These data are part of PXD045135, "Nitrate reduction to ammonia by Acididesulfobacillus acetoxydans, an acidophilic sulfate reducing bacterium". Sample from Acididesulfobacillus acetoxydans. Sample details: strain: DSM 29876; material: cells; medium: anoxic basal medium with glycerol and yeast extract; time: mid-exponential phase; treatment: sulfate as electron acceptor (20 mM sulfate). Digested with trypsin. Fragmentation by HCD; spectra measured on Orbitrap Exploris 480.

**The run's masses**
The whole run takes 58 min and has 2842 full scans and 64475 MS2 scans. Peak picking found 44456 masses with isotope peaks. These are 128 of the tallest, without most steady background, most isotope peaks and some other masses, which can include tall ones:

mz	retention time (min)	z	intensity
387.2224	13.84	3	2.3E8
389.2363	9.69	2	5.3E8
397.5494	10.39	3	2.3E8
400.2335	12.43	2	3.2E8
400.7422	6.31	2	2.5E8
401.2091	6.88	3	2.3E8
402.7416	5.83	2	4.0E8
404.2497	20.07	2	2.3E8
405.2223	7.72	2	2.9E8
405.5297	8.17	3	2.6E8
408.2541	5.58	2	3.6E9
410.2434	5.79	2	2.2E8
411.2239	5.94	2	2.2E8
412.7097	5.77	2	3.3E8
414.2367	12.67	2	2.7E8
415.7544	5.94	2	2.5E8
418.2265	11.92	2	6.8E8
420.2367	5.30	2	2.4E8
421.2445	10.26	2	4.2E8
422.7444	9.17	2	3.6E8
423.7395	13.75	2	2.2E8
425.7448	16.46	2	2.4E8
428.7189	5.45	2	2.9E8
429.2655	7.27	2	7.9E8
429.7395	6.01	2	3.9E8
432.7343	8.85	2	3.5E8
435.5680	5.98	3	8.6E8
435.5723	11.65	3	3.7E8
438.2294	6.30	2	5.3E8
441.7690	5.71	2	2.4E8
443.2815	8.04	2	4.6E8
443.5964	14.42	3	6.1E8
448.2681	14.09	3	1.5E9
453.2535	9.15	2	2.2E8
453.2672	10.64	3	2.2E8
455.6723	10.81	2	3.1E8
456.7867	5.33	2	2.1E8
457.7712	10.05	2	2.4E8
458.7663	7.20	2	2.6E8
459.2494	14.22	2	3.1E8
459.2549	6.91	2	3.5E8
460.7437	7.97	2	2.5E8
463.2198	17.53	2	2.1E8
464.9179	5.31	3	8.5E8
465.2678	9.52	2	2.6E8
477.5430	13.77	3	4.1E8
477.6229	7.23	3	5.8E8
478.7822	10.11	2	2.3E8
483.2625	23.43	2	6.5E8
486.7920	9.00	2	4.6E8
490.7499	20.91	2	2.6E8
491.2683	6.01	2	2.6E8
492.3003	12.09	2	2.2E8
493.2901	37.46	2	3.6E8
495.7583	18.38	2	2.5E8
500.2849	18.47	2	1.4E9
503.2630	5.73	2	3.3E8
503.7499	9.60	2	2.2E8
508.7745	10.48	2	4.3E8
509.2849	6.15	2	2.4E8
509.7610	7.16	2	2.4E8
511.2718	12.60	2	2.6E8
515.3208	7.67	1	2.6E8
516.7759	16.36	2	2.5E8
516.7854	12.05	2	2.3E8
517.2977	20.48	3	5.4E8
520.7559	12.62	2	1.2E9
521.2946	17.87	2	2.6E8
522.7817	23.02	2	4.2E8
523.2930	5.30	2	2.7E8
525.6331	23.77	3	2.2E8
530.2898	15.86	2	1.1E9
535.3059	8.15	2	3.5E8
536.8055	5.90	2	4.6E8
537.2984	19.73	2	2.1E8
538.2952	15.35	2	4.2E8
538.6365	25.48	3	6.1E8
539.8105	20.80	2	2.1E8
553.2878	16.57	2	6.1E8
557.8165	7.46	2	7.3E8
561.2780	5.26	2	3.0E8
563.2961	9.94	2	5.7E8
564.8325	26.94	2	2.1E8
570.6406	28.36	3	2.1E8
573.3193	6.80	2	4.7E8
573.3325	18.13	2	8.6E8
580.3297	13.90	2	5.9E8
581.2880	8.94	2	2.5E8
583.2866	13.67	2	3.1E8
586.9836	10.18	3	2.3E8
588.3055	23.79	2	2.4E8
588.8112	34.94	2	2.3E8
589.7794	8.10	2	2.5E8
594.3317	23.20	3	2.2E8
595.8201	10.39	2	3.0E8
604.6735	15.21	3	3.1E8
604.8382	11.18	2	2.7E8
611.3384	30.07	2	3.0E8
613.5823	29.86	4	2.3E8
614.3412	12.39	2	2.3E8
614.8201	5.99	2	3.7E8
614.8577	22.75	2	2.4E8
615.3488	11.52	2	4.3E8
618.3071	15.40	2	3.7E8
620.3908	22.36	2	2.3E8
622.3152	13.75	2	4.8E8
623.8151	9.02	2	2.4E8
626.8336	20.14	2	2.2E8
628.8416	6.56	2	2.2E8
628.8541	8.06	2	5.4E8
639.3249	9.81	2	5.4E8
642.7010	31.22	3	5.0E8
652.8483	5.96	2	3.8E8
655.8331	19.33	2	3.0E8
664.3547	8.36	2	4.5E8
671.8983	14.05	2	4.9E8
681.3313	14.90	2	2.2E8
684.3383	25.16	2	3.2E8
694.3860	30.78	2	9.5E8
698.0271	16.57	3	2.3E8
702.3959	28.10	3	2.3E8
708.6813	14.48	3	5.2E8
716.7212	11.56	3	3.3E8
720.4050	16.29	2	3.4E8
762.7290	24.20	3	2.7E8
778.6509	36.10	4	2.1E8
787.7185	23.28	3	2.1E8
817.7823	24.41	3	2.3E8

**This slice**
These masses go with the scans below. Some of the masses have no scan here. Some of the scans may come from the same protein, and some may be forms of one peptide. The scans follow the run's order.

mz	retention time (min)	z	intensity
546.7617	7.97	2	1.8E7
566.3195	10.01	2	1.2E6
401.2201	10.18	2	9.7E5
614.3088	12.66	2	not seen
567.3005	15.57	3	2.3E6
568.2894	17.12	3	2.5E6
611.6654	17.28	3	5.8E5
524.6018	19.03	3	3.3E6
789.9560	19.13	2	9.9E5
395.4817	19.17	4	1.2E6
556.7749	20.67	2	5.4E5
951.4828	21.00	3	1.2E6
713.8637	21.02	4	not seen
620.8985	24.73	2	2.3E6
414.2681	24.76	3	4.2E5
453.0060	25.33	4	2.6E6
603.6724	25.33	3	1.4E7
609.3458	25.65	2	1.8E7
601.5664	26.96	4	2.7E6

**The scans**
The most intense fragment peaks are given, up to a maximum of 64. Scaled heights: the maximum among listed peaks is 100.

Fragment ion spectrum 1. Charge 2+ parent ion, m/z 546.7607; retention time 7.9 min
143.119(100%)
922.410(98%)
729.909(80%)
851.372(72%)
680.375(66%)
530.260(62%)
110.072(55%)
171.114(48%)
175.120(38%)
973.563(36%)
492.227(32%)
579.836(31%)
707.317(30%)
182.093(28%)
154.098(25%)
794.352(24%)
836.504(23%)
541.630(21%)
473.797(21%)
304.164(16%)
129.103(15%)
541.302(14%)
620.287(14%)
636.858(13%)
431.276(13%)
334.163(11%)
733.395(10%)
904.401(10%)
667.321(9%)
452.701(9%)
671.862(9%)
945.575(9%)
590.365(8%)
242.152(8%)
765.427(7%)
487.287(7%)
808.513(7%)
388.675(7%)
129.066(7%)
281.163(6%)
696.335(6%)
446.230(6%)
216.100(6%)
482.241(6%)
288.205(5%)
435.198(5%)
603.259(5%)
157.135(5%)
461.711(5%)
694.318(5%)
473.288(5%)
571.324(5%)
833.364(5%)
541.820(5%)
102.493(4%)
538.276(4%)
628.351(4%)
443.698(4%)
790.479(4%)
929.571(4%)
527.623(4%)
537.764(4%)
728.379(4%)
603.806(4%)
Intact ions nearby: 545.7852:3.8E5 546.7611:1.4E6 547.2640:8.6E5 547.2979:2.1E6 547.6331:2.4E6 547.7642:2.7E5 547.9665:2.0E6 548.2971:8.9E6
Labelled peaks: y1 +R at 175.12 | y2 +E at 304.16 | y4 +GM at 492.23 | y5 +Q at 620.29 | y6 +S at 707.32 | y7 +S at 794.35 | y8 +G at 851.37 | y9 +A at 922.41 | y9^2+ at 461.71 | b2 +GI at 171.11 | b3 +A at 242.15 | y5-NH3 at 603.26 | y7-H2O^2+ at 388.68 | y8-H2O at 833.36 | y9-H2O at 904.40 | y9-H2O^2+ at 452.70 | b4-H2O at 281.16 | a2 at 143.12 | int(AG) at 129.07 | int(SQ) at 216.10
Potential peptides:
  GIAGSSQGMER, 99%
From: Uridylate kinase (pyrH, A0A8S0VY35)
Probably co-isolated: ALLRPVGEHHPEER (3+, m/z 547.30): y4 at 530.26 | y5 at 667.32 | b8 at 836.50 | b9 at 973.56

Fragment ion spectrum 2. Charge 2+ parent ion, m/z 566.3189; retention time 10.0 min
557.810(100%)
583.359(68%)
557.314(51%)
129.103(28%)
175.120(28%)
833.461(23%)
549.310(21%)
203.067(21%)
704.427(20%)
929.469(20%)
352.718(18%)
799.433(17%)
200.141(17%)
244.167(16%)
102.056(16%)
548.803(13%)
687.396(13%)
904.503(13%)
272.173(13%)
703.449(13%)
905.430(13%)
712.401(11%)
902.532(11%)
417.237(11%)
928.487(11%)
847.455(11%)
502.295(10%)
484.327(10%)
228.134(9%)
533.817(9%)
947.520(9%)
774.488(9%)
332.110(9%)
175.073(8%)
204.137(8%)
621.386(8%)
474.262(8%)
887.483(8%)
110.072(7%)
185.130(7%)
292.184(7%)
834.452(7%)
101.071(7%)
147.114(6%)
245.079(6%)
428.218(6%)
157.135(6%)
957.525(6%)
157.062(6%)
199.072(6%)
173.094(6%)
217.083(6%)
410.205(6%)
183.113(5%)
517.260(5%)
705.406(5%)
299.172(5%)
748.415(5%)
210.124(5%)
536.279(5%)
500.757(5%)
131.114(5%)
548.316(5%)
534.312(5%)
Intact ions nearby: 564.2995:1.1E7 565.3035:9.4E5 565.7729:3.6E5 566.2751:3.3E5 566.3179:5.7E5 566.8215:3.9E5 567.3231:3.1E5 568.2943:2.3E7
Labelled peaks: y1 +R at 175.12 | y5 at 704.43 | y5^2+ at 352.72 | y6 +E at 833.46 | y6^2+ at 417.24 | y7 +A at 904.50 | y8^2+ +V at 502.30 | b2 +QV at 228.13 | b3 +A at 299.17 | b4 +E at 428.22 | b8 at 957.53 | y5-NH3 at 687.40 | y7-NH3 at 887.48 | b2-H2O at 210.12 | b4-H2O at 410.21 | a1 at 101.07 | a2 at 200.14 | prec-H2O^2+ at 557.31 | prec-NH3^2+ at 557.81 | imm(E) at 102.06
Potential peptides:
  QVAEPYIRR, 98%
From: Uridylate kinase (pyrH, A0A8S0VY35)

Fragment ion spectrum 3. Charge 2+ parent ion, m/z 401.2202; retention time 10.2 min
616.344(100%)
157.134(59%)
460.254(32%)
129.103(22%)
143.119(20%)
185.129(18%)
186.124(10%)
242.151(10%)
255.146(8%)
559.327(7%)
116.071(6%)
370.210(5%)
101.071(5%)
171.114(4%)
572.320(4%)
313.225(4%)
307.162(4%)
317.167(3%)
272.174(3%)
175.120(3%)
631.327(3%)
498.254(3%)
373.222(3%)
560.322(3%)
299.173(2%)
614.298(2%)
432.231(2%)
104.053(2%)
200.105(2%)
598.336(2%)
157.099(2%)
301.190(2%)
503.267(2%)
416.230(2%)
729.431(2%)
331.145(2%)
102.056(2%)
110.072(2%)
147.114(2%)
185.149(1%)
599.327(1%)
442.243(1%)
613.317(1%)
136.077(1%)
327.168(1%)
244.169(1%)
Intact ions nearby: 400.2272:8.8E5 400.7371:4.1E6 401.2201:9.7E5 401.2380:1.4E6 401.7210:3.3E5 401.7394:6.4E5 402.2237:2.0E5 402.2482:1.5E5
Labelled peaks: y1 +P at 116.07 | y2 +K at 244.17 | y3 +G at 301.19 | y4 +M at 432.23 | y5 +A at 503.27 | y6 +Q at 631.33 | b2 +GI at 171.11 | b3 +Q at 299.17 | b4 +A at 370.21 | y6-NH3 at 614.30 | a2 at 143.12 | imm(Q) at 101.07 | imm(M) at 104.05
Potential peptides:
  GIQAMGKP, 90%
From: Aldolase-type TIM barrel (DEACI_0159, A0A8S0W9T1)
Probably co-isolated: ALGVSTPR (2+, m/z 400.74): y1 at 175.12 | b2 at 185.13 | b3 at 242.15 | y2 at 272.17 | y3 at 373.22 | y4 at 460.25 | y5 at 559.33 | y6 at 616.34 | y7 at 729.43

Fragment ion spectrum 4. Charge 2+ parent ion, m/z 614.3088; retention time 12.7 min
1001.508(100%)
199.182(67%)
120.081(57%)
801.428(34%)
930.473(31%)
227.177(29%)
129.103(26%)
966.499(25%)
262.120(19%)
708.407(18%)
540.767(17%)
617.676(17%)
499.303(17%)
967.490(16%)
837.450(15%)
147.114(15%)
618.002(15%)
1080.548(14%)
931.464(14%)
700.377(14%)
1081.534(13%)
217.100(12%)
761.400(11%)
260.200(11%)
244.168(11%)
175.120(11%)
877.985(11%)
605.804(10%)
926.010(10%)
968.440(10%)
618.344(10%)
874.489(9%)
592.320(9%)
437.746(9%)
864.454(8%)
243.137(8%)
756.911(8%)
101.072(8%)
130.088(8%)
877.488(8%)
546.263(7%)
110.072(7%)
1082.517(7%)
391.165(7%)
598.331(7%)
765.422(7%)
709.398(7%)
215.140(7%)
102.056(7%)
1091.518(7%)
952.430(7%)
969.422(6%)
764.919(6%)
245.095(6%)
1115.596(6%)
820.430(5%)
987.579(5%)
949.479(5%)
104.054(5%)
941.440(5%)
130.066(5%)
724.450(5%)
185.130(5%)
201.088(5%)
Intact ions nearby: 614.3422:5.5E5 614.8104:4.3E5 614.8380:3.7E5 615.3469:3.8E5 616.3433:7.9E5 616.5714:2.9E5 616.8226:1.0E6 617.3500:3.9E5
Labelled peaks: y1 +K at 147.11 | y2 +L at 260.20 | y5 +YRE at 708.41 | y6 +E at 837.45 | y7 +E at 966.50 | y8 +N at 1080.55 | y8^2+ at 540.77 | b2 +FN at 262.12 | b3 +E at 391.17 | y1-H2O at 129.10 | y1-NH3 at 130.09 | y6-NH3 at 820.43 | y7-NH3 at 949.48 | b2-NH3 at 245.10 | prec-NH3^2+ at 605.80 | imm(E) at 102.06 | imm(F) at 120.08
Potential peptides:
  FNEEYRELK, 99%
From: Uncharacterized protein (DEACI_2983, A0A8S0W938)
Probably co-isolated: IIAETSNPNLR (2+, m/z 614.34): y1 at 175.12 | b2 at 227.18 | y4 at 499.30 | y6 at 700.38 | y7 at 801.43 | y8 at 930.47 | y9 at 1001.51

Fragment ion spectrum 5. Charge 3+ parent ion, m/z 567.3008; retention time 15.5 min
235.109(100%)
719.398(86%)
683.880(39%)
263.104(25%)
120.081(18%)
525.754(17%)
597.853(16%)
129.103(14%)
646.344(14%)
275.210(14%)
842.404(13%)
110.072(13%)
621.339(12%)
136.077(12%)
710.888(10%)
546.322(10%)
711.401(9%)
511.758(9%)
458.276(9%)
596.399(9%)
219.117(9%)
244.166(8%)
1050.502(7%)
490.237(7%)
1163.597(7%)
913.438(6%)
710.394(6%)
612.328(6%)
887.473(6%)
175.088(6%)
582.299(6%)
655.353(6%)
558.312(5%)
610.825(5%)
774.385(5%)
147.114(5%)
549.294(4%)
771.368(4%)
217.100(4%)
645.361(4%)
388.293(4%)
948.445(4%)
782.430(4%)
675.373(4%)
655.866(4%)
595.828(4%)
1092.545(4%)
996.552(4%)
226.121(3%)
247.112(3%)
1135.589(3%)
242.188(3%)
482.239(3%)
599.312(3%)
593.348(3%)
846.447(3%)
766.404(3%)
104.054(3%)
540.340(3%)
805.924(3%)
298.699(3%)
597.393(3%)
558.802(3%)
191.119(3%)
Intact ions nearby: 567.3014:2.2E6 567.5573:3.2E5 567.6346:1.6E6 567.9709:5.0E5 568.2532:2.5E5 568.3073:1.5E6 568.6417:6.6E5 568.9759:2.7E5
Labelled peaks: y1 +K at 147.11 | y2 +K at 275.21 | y3 +I at 388.29 | y5 +AH at 596.40 | y5^2+ at 298.70 | y9^2+ at 540.34 | y10^2+ +D at 597.85 | y12^2+ +GD at 683.88 | y13^2+ +A at 719.40 | b2 +DF at 263.10 | y1-H2O at 129.10 | y12-NH3^2+ at 675.37 | y13-H2O^2+ at 710.39 | y13-NH3^2+ at 710.89 | a2 at 235.11 | int(IK) at 242.19 | imm(H) at 110.07 | imm(F) at 120.08
Potential peptides:
  DFAGDDRVIDAHIKK, 99%
From: Stage 0 sporulation protein A homolog (DEACI_1295, A0A8S0WF36)
Probably co-isolated: RSTIYPQMVGHTIAVHDGRK (4+, m/z 567.30): b4 at 458.28 | y5 at 612.33 | b5 at 621.34 | y7 at 782.43 | b7 at 846.45

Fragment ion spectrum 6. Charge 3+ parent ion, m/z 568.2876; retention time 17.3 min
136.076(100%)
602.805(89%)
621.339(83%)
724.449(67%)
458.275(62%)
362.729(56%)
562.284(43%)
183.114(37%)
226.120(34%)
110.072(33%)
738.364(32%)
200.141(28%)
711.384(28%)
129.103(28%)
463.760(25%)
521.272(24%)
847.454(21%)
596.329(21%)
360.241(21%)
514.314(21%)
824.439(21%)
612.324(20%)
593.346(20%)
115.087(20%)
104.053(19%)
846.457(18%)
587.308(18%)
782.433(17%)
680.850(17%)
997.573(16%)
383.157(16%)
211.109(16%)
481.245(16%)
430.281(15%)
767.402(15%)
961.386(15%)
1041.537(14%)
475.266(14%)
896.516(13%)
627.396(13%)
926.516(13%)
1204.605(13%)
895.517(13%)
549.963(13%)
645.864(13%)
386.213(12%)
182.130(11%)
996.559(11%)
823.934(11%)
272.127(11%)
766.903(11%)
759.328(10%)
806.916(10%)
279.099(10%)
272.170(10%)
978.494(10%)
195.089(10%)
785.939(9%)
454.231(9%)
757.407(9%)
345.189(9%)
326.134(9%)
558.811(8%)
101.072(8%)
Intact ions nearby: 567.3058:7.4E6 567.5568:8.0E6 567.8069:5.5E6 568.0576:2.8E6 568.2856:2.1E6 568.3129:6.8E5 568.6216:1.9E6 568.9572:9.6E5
Labelled peaks: y2 +PR at 272.17 | y3 +N at 386.21 | y4 +K at 514.31 | y5 +L at 627.40 | y6 +P at 724.45 | y6^2+ at 362.73 | y8 +SD at 926.52 | y8^2+ at 463.76 | y9 +D at 1041.54 | y9^2+ at 521.27 | y10 +Y at 1204.61 | y10^2+ at 602.81 | y12^2+ +GV at 680.85 | y13^2+ +D at 738.36 | b2-NH3 at 211.11 | b3-NH3 at 326.13 | b4-NH3 at 383.16 | b5-H2O at 481.25 | b7-H2O at 759.33 | a1 at 101.07 | a2 at 200.14 | prec-H2O^3+ at 562.28 | int(VDG) at 272.13 | int(YD) at 279.10 | imm(Y) at 136.08
Potential peptides:
  QVDGVYDSDPLKNPR, 99%
From: Uridylate kinase (pyrH, A0A8S0VY35)
Probably co-isolated: RSTIYPQMVGHTIAVHDGRK (4+, m/z 567.31): b3 at 345.19 | b4 at 458.28 | y4 at 475.27 | y5 at 612.32 | b5 at 621.34 | y7 at 782.43 | b7 at 846.46 | y8 at 895.52 | y9 at 996.56

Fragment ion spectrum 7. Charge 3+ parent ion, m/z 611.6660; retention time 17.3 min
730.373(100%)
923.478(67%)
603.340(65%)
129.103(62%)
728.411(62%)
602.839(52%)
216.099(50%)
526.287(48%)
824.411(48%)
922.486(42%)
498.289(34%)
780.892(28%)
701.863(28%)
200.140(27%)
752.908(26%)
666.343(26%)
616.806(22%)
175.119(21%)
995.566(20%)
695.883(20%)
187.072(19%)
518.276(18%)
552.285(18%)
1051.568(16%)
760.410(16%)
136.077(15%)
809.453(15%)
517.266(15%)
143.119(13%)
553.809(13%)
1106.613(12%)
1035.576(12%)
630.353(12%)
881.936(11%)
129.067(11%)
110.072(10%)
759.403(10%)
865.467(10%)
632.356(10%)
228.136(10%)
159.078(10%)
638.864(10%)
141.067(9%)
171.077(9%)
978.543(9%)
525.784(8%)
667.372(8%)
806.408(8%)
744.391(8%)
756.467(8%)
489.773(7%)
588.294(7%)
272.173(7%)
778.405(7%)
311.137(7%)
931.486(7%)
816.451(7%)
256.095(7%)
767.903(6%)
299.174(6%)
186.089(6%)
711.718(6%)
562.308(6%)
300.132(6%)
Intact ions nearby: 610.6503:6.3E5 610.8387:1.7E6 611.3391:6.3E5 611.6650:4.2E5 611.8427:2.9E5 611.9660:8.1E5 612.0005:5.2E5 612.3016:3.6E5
Labelled peaks: y1 +R at 175.12 | y6 at 518.28 | y8 +PI at 728.41 | y9 +H at 865.47 | y10 +G at 922.49 | y11 +L at 1035.58 | y12 +A at 1106.61 | y12^2+ at 553.81 | y13^2+ +V at 603.34 | y14^2+ +A at 638.86 | y15^2+ +G at 667.37 | y16^2+ +G at 695.88 | y17^2+ +N at 752.91 | y18^2+ +L at 809.45 | b2 +TN at 216.10 | y14-NH3^2+ at 630.35 | y17-NH3^2+ at 744.39 | int(GGA) at 186.09 | int(GAV) at 228.14 | int(GAVA) at 299.17 | int(NGGA) at 300.13 | imm(H) at 110.07
Potential peptides:
  TNLNGGAVALGHPIGASGAR, 99%
From: Acetyl-CoA acetyltransferase (DEACI_1120, A0A8S0XVR6)

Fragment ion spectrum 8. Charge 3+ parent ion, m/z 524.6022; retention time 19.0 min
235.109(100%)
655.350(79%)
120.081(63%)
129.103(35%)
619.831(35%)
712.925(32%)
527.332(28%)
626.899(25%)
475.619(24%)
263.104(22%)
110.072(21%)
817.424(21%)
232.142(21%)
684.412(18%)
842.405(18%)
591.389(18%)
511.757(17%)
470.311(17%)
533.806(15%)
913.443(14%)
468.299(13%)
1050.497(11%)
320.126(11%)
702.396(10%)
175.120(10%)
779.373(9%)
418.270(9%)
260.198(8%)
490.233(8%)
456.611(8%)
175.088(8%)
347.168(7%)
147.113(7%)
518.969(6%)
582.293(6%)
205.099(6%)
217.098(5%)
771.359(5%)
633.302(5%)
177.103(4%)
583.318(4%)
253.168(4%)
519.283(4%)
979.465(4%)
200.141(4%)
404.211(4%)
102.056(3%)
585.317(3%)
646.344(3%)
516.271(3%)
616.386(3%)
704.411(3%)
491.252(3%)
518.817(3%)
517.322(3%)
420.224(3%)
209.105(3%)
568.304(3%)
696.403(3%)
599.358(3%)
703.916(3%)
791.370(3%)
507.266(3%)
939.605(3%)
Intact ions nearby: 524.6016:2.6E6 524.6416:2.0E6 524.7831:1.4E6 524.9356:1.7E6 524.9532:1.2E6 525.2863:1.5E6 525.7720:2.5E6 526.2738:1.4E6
Compared with scan 5, this peptide measures about 128.10 Da lighter. Recurring here: scan 5's b2 and y1. Moved by the same mass, divided by the ion's charge: that scan's y3 to 260.20 (y2 here), y5 to 468.30 (y4 here), y10^2+ to 533.81 (y9^2+ here), y12^2+ to 619.83 (y11^2+ here), y13^2+ to 655.35 (y12^2+ here).
Labelled peaks: y1 +K at 147.11 | y2 +I at 260.20 | y4 +AH at 468.30 | y5 +D at 583.32 | y6 +I at 696.40 | y9^2+ +DRV at 533.81 | y11^2+ +GD at 619.83 | y12^2+ +A at 655.35 | b2 +DF at 263.10 | y1-H2O at 129.10 | y12-H2O^2+ at 646.34 | a2 at 235.11 | int(AH) at 209.11 | imm(H) at 110.07 | imm(F) at 120.08
Potential peptides:
  DFAGDDRVIDAHIK, 99%
From: Stage 0 sporulation protein A homolog (DEACI_1295, A0A8S0WF36)
Probably co-isolated: LRFGLDDGR (2+, m/z 524.78): y1 at 175.12 | y2 at 232.14 | y3 at 347.17 | b6 at 702.40 | y7 at 779.37 | b7 at 817.42

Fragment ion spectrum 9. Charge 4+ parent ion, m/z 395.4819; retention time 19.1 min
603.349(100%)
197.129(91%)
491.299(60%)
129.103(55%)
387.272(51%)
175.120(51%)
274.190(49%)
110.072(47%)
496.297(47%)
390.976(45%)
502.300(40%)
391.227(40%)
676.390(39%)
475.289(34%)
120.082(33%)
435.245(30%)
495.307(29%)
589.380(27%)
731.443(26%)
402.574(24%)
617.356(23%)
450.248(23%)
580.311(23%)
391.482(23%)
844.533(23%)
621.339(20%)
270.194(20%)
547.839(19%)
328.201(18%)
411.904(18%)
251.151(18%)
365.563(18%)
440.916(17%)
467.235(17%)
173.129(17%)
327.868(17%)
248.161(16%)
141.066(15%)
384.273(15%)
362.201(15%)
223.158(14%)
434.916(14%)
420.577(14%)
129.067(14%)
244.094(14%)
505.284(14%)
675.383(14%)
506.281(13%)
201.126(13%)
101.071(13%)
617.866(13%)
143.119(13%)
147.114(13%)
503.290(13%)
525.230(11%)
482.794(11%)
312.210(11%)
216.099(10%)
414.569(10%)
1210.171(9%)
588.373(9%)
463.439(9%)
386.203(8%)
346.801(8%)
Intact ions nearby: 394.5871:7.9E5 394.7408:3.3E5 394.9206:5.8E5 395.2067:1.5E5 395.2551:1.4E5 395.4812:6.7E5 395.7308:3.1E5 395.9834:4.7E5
Labelled peaks: y1 +R at 175.12 | y2 +V at 274.19 | y3 +I at 387.27 | y4 +D at 502.30 | y5 +T at 603.35 | y6 +K at 731.44 | y7 +L at 844.53 | y8^2+ +H at 491.30 | y8^3+ at 327.87 | y9^2+ +L at 547.84 | y9^3+ at 365.56 | b5-H2O at 580.31 | a1 at 101.07 | a3 at 328.20 | prec-H2O^4+ at 390.98 | prec-NH3^4+ at 391.23 | int(NE-CO) at 216.10 | int(LH-CO) at 223.16 | int(NE) at 244.09 | int(LH) at 251.15 | imm(H) at 110.07
Potential peptides:
  QLNELHLKTDIVR, 99%
From: Aspartate--tRNA(Asp/Asn) ligase (aspS, A0A8S0WGA1)

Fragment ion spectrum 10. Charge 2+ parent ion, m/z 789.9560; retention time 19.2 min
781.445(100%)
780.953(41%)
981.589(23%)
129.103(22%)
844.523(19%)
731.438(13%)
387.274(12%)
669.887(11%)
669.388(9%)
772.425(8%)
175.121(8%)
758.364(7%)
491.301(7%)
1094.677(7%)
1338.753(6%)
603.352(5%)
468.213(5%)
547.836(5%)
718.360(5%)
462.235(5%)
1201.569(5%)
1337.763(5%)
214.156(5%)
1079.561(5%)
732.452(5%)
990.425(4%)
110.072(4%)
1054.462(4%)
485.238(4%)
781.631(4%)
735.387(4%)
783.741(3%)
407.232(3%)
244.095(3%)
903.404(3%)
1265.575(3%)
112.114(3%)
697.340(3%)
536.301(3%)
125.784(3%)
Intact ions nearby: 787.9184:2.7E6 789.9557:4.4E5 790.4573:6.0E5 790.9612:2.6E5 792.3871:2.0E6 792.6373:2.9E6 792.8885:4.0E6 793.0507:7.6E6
Same neutral mass as scan 9, in a different charge state and at about the same time. Recurring here: scan 9's y1, y3, y5, y6, y7, y8^2+ and y9^2+.
Labelled peaks: y1 +R at 175.12 | y3 +IV at 387.27 | y5 +TD at 603.35 | y6 +K at 731.44 | y7 +L at 844.52 | y8 +H at 981.59 | y8^2+ at 491.30 | y9 +L at 1094.68 | y9^2+ at 547.84 | y11 +NE at 1337.76 | y11^2+ at 669.39 | b4 at 485.24 | b6 +LH at 735.39 | b4-NH3 at 468.21 | b6-NH3 at 718.36 | a2 at 214.16 | prec-H2O^2+ at 780.95 | prec-NH3^2+ at 781.45 | int(NE) at 244.10 | imm(H) at 110.07 | y11^2+ isotope at 669.89
Potential peptides:
  QLNELHLKTDIVR, 99%
From: Aspartate--tRNA(Asp/Asn) ligase (aspS, A0A8S0WGA1)

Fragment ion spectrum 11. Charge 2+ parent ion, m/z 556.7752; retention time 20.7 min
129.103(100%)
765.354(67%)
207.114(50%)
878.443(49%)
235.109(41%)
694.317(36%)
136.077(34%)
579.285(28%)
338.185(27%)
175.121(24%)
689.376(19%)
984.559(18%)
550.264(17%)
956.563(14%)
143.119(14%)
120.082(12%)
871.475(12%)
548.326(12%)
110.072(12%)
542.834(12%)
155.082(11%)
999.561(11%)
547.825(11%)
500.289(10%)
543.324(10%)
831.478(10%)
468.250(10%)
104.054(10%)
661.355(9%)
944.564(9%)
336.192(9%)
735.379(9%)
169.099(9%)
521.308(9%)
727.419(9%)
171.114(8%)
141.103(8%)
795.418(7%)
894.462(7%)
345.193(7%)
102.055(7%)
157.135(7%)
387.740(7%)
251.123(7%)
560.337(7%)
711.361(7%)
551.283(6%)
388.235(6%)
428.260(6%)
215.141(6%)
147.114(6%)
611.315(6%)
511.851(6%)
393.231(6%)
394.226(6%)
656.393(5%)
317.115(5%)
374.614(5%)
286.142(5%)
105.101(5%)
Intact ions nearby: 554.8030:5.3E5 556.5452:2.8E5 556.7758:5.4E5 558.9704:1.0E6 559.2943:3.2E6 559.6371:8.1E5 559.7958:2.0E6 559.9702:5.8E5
Labelled peaks: y1 +R at 175.12 | y3 +AF at 393.23 | y5 +GE at 579.29 | y6 +D at 694.32 | y7 +A at 765.35 | y8 +L at 878.44 | b2 +AY at 235.11 | a2 at 207.11 | imm(E) at 102.06 | imm(F) at 120.08 | imm(Y) at 136.08
Potential peptides:
  AYLADGEAFR, 99%
From: Aldolase-type TIM barrel (DEACI_0159, A0A8S0W9T1)
Probably co-isolated: RQFKEIPGIMEGTGKPDYR (4+, m/z 556.29): y2 at 338.19 | y4 at 550.26 | b4 at 560.34 | b5 at 689.38 | y6 at 735.38

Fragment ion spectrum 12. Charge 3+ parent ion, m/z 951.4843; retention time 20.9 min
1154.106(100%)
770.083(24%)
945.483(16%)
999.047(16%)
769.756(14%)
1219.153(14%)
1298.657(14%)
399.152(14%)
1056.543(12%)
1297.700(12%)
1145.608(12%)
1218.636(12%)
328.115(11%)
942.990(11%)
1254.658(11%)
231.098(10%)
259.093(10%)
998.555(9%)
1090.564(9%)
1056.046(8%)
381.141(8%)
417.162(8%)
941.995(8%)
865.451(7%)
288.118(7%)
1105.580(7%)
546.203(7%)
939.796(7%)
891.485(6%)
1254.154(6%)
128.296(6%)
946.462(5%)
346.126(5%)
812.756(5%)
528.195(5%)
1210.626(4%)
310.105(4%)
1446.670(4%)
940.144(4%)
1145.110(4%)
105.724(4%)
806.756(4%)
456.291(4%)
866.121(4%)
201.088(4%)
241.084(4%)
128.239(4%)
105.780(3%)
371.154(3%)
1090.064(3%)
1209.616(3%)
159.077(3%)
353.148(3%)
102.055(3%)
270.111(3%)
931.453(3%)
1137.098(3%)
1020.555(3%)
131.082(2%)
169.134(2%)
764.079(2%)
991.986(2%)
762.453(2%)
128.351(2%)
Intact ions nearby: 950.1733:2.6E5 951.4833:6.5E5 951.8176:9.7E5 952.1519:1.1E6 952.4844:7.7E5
Labelled peaks: y6 at 762.45 | y8 +EE at 1020.56 | y15^2+ at 891.49 | y16^2+ +T at 942.00 | y17^2+ +L at 998.56 | y18^2+ +D at 1056.05 | y19^2+ +V at 1105.58 | y20^2+ +P at 1154.11 | y21^2+ +E at 1218.64 | y22^2+ +A at 1254.15 | y23^3+ +S at 865.45 | b2 +EE at 259.09 | b3 +S at 346.13 | b4 +A at 417.16 | b5 +E at 546.20 | y20-H2O^2+ at 1145.11 | y20-NH3^2+ at 1145.61 | y21-H2O^2+ at 1209.62 | b2-H2O at 241.08 | b3-H2O at 328.12 | b4-H2O at 399.15 | b5-H2O at 528.20 | a1 at 102.06 | a2 at 231.10 | prec-H2O^3+ at 945.48 | int(SA-CO) at 131.08 | int(SA) at 159.08 | int(AE) at 201.09 | int(ESA-H2O) at 270.11 | int(ESA) at 288.12 | y18^2+ isotope at 1056.54 | y22^2+ isotope at 1254.66
Potential peptides:
  EESAEPVDLTGRPISNHEELQRFAK, 90%
From: NTF2-like domain protein (DEACI_2452, A0A8S0VXC6)

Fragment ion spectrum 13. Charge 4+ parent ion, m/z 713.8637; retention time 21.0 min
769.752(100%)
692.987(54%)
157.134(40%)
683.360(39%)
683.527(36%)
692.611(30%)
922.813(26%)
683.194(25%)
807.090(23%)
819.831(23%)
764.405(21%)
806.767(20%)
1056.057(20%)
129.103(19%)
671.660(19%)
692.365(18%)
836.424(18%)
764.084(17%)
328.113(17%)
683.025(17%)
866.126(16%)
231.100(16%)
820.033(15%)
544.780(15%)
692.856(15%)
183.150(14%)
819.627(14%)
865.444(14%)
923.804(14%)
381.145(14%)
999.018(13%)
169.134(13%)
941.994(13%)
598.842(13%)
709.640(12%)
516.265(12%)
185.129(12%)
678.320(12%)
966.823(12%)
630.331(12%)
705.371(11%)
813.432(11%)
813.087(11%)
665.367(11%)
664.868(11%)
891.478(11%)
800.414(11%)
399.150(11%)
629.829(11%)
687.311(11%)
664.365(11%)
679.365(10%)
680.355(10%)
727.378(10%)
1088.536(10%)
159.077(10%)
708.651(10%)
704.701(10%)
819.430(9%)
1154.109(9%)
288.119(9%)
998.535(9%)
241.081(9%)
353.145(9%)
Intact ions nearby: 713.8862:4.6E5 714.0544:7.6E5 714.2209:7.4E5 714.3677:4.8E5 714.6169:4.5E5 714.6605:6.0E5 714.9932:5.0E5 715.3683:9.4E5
Same neutral mass as scan 12, at another charge and at about the same time. Shared peaks include that scan's y15^2+, y16^2+, y17^2+, y18^2+, y20^2+ and y23^3+.
Labelled peaks: y15^2+ at 891.48 | y16^2+ +T at 941.99 | y17^2+ +L at 998.54 | y18^2+ +D at 1056.06 | y20^2+ +PV at 1154.11 | y20^3+ at 769.75 | y22^3+ +AE at 836.42 | y23^3+ +S at 865.44 | y1-H2O at 129.10 | y12-H2O^2+ at 727.38 | b2-H2O at 241.08 | b3-H2O at 328.11 | b4-H2O at 399.15 | a2 at 231.10 | int(ESA) at 288.12 | int(PISNHE) at 678.32
Potential peptides:
  EESAEPVDLTGRPISNHEELQRFAK, 90%
From: NTF2-like domain protein (DEACI_2452, A0A8S0VXC6)

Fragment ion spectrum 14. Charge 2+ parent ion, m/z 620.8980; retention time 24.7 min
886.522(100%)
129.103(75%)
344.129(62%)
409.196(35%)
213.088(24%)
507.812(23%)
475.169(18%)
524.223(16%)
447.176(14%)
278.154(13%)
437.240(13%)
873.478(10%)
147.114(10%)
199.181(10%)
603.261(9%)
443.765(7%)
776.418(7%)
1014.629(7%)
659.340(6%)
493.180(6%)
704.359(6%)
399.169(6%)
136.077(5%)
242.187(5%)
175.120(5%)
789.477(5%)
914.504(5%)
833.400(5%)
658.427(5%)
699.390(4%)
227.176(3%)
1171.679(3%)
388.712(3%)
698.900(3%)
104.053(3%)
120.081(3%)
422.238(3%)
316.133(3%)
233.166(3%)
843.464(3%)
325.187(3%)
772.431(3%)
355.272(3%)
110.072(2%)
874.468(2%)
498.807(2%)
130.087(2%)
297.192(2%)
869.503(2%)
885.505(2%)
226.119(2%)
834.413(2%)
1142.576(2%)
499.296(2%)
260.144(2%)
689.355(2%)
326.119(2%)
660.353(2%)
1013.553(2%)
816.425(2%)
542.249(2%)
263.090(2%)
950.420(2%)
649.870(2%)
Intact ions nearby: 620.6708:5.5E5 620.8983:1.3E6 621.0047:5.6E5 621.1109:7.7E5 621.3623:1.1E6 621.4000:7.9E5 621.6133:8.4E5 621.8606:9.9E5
Labelled peaks: y1 +R at 175.12 | y6 at 658.43 | y8 +PM at 886.52 | y8^2+ at 443.77 | y9^2+ +K at 507.81 | b2 +LL at 227.18 | b3 +K at 355.27 | y8-NH3 at 869.50 | y9-H2O^2+ at 498.81 | y9-NH3^2+ at 499.30 | a2 at 199.18 | imm(M) at 104.05
Potential peptides:
  LLKPMGILVTR, 99%
From: Recombination protein RecR (recR, A0A8S0W1T3)

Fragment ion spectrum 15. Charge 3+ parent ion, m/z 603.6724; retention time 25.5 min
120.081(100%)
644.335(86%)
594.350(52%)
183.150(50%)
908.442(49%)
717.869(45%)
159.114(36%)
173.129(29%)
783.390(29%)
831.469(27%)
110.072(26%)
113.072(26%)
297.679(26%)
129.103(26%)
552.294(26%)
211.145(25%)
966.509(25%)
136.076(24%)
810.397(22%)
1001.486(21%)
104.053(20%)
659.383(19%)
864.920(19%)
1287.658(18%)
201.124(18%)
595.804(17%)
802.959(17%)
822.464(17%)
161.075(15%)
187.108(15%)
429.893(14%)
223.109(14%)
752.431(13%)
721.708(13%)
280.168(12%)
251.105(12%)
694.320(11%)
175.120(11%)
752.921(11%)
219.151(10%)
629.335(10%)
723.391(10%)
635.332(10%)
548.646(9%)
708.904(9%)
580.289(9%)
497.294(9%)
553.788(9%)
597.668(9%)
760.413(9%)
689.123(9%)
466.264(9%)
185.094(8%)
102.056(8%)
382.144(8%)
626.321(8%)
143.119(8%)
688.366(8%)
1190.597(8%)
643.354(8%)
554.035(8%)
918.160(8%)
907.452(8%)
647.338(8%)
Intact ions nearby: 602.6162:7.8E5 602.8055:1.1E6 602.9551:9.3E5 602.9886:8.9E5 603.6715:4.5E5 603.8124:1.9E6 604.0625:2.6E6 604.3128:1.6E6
Labelled peaks: y11^2+ at 659.38 | y13^2+ +SV at 752.43 | y14^2+ +T at 802.96 | y15^2+ +G at 831.47 | y1-H2O at 129.10 | y15-H2O^2+ at 822.46 | prec-H2O^3+ at 597.67 | imm(E) at 102.06 | imm(F) at 120.08
Potential peptides:
  FGTSVETLDKLRPAFK, 90%
From: Acetyl-CoA acetyltransferase (DEACI_1120, A0A8S0XVR6)
Probably co-isolated: LSPLSVSYMFPSHGSVEPGHRK (4+, m/z 603.81): b2 at 201.12 | y4 at 497.29 | y5 at 594.35 | y6 at 723.39 | y12 at 1287.66

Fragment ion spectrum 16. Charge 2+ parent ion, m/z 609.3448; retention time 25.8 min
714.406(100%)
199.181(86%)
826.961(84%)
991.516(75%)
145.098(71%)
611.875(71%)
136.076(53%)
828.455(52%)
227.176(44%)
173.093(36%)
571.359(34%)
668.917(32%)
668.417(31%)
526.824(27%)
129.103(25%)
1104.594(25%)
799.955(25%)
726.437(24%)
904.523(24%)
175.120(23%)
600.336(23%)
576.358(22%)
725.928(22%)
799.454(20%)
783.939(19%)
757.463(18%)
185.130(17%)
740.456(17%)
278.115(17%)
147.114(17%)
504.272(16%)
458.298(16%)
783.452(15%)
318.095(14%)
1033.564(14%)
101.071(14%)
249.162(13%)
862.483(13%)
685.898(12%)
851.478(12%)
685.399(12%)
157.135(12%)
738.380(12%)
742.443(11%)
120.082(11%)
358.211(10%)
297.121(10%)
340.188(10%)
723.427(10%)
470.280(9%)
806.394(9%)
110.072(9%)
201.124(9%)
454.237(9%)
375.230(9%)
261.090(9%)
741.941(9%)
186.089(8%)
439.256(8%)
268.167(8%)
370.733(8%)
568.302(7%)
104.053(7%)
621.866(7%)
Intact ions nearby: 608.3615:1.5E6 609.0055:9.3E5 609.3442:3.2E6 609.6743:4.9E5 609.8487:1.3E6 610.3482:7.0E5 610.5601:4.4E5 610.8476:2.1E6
Labelled peaks: y1 +K at 147.11 | y3 +VE at 375.23 | y7 at 828.46 | y8 +Y at 991.52 | y9 +L at 1104.59 | b2 +LL at 227.18 | b4 +YN at 504.27 | b6 +PI at 714.41 | y1-H2O at 129.10 | a2 at 199.18 | prec-H2O^2+ at 600.34 | int(PIE) at 340.19 | int(PIEV) at 439.26 | int(PIEVE) at 568.30 | imm(Y) at 136.08
Potential peptides:
  LLYNPIEVEK, 99%
From: Transposase (DEACI_3332, A0A8S0VY61)

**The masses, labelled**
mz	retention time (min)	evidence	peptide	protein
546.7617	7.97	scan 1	GIAGSSQGMER	pyrH
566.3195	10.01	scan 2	QVAEPYIRR	pyrH
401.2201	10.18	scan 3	GIQAMGKP	Aldolase-type TIM barrel (A0A8S0W9T1)
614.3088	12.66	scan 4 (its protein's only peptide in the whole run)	FNEEYRELK	Uncharacterized protein (A0A8S0W938) (rests on one peptide)
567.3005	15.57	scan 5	DFAGDDRVIDAHIKK	Stage 0 sporulation protein A homolog (A0A8S0WF36)
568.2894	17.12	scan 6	QVDGVYDSDPLKNPR	pyrH
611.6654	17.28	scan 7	TNLNGGAVALGHPIGASGAR	Acetyl-CoA acetyltransferase (A0A8S0XVR6)
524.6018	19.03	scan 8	DFAGDDRVIDAHIK	Stage 0 sporulation protein A homolog (A0A8S0WF36)
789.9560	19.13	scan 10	QLNELHLKTDIVR	aspS
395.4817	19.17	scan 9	QLNELHLKTDIVR	aspS
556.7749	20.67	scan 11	AYLADGEAFR	Aldolase-type TIM barrel (A0A8S0W9T1)
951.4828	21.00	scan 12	EESAEPVDLTGRPISNHEELQRFAK	NTF2-like domain protein (A0A8S0VXC6)
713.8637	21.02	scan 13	EESAEPVDLTGRPISNHEELQRFAK	NTF2-like domain protein (A0A8S0VXC6)
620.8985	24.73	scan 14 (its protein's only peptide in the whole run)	LLKPMGILVTR	recR (rests on one peptide)
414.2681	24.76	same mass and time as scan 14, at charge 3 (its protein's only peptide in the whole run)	LLKPMGILVTR	recR (rests on one peptide)
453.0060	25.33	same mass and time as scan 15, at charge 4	FGTSVETLDKLRPAFK	Acetyl-CoA acetyltransferase (A0A8S0XVR6)
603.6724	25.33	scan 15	FGTSVETLDKLRPAFK	Acetyl-CoA acetyltransferase (A0A8S0XVR6)
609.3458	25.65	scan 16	LLYNPIEVEK	Transposase (A0A8S0VY61)
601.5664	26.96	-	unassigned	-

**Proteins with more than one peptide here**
- Scans 1, 2 and 6: 3 peptides of Uridylate kinase (pyrH, A0A8S0VY35). These scans cover residues 60-70, 109-117 and 163-177 of its 241 residues.
- Scans 3 and 11: 2 peptides of Aldolase-type TIM barrel (DEACI_0159, A0A8S0W9T1). These scans cover residues 308-317 and 363-370 of its 370 residues.
- Scans 5 and 8: 2 peptides of Stage 0 sporulation protein A homolog (DEACI_1295, A0A8S0WF36). These scans cover residues 185-199 of its 230 residues.
- Scans 7 and 15: 2 peptides of Acetyl-CoA acetyltransferase (DEACI_1120, A0A8S0XVR6). These scans cover residues 222-237 and 338-357 of its 392 residues.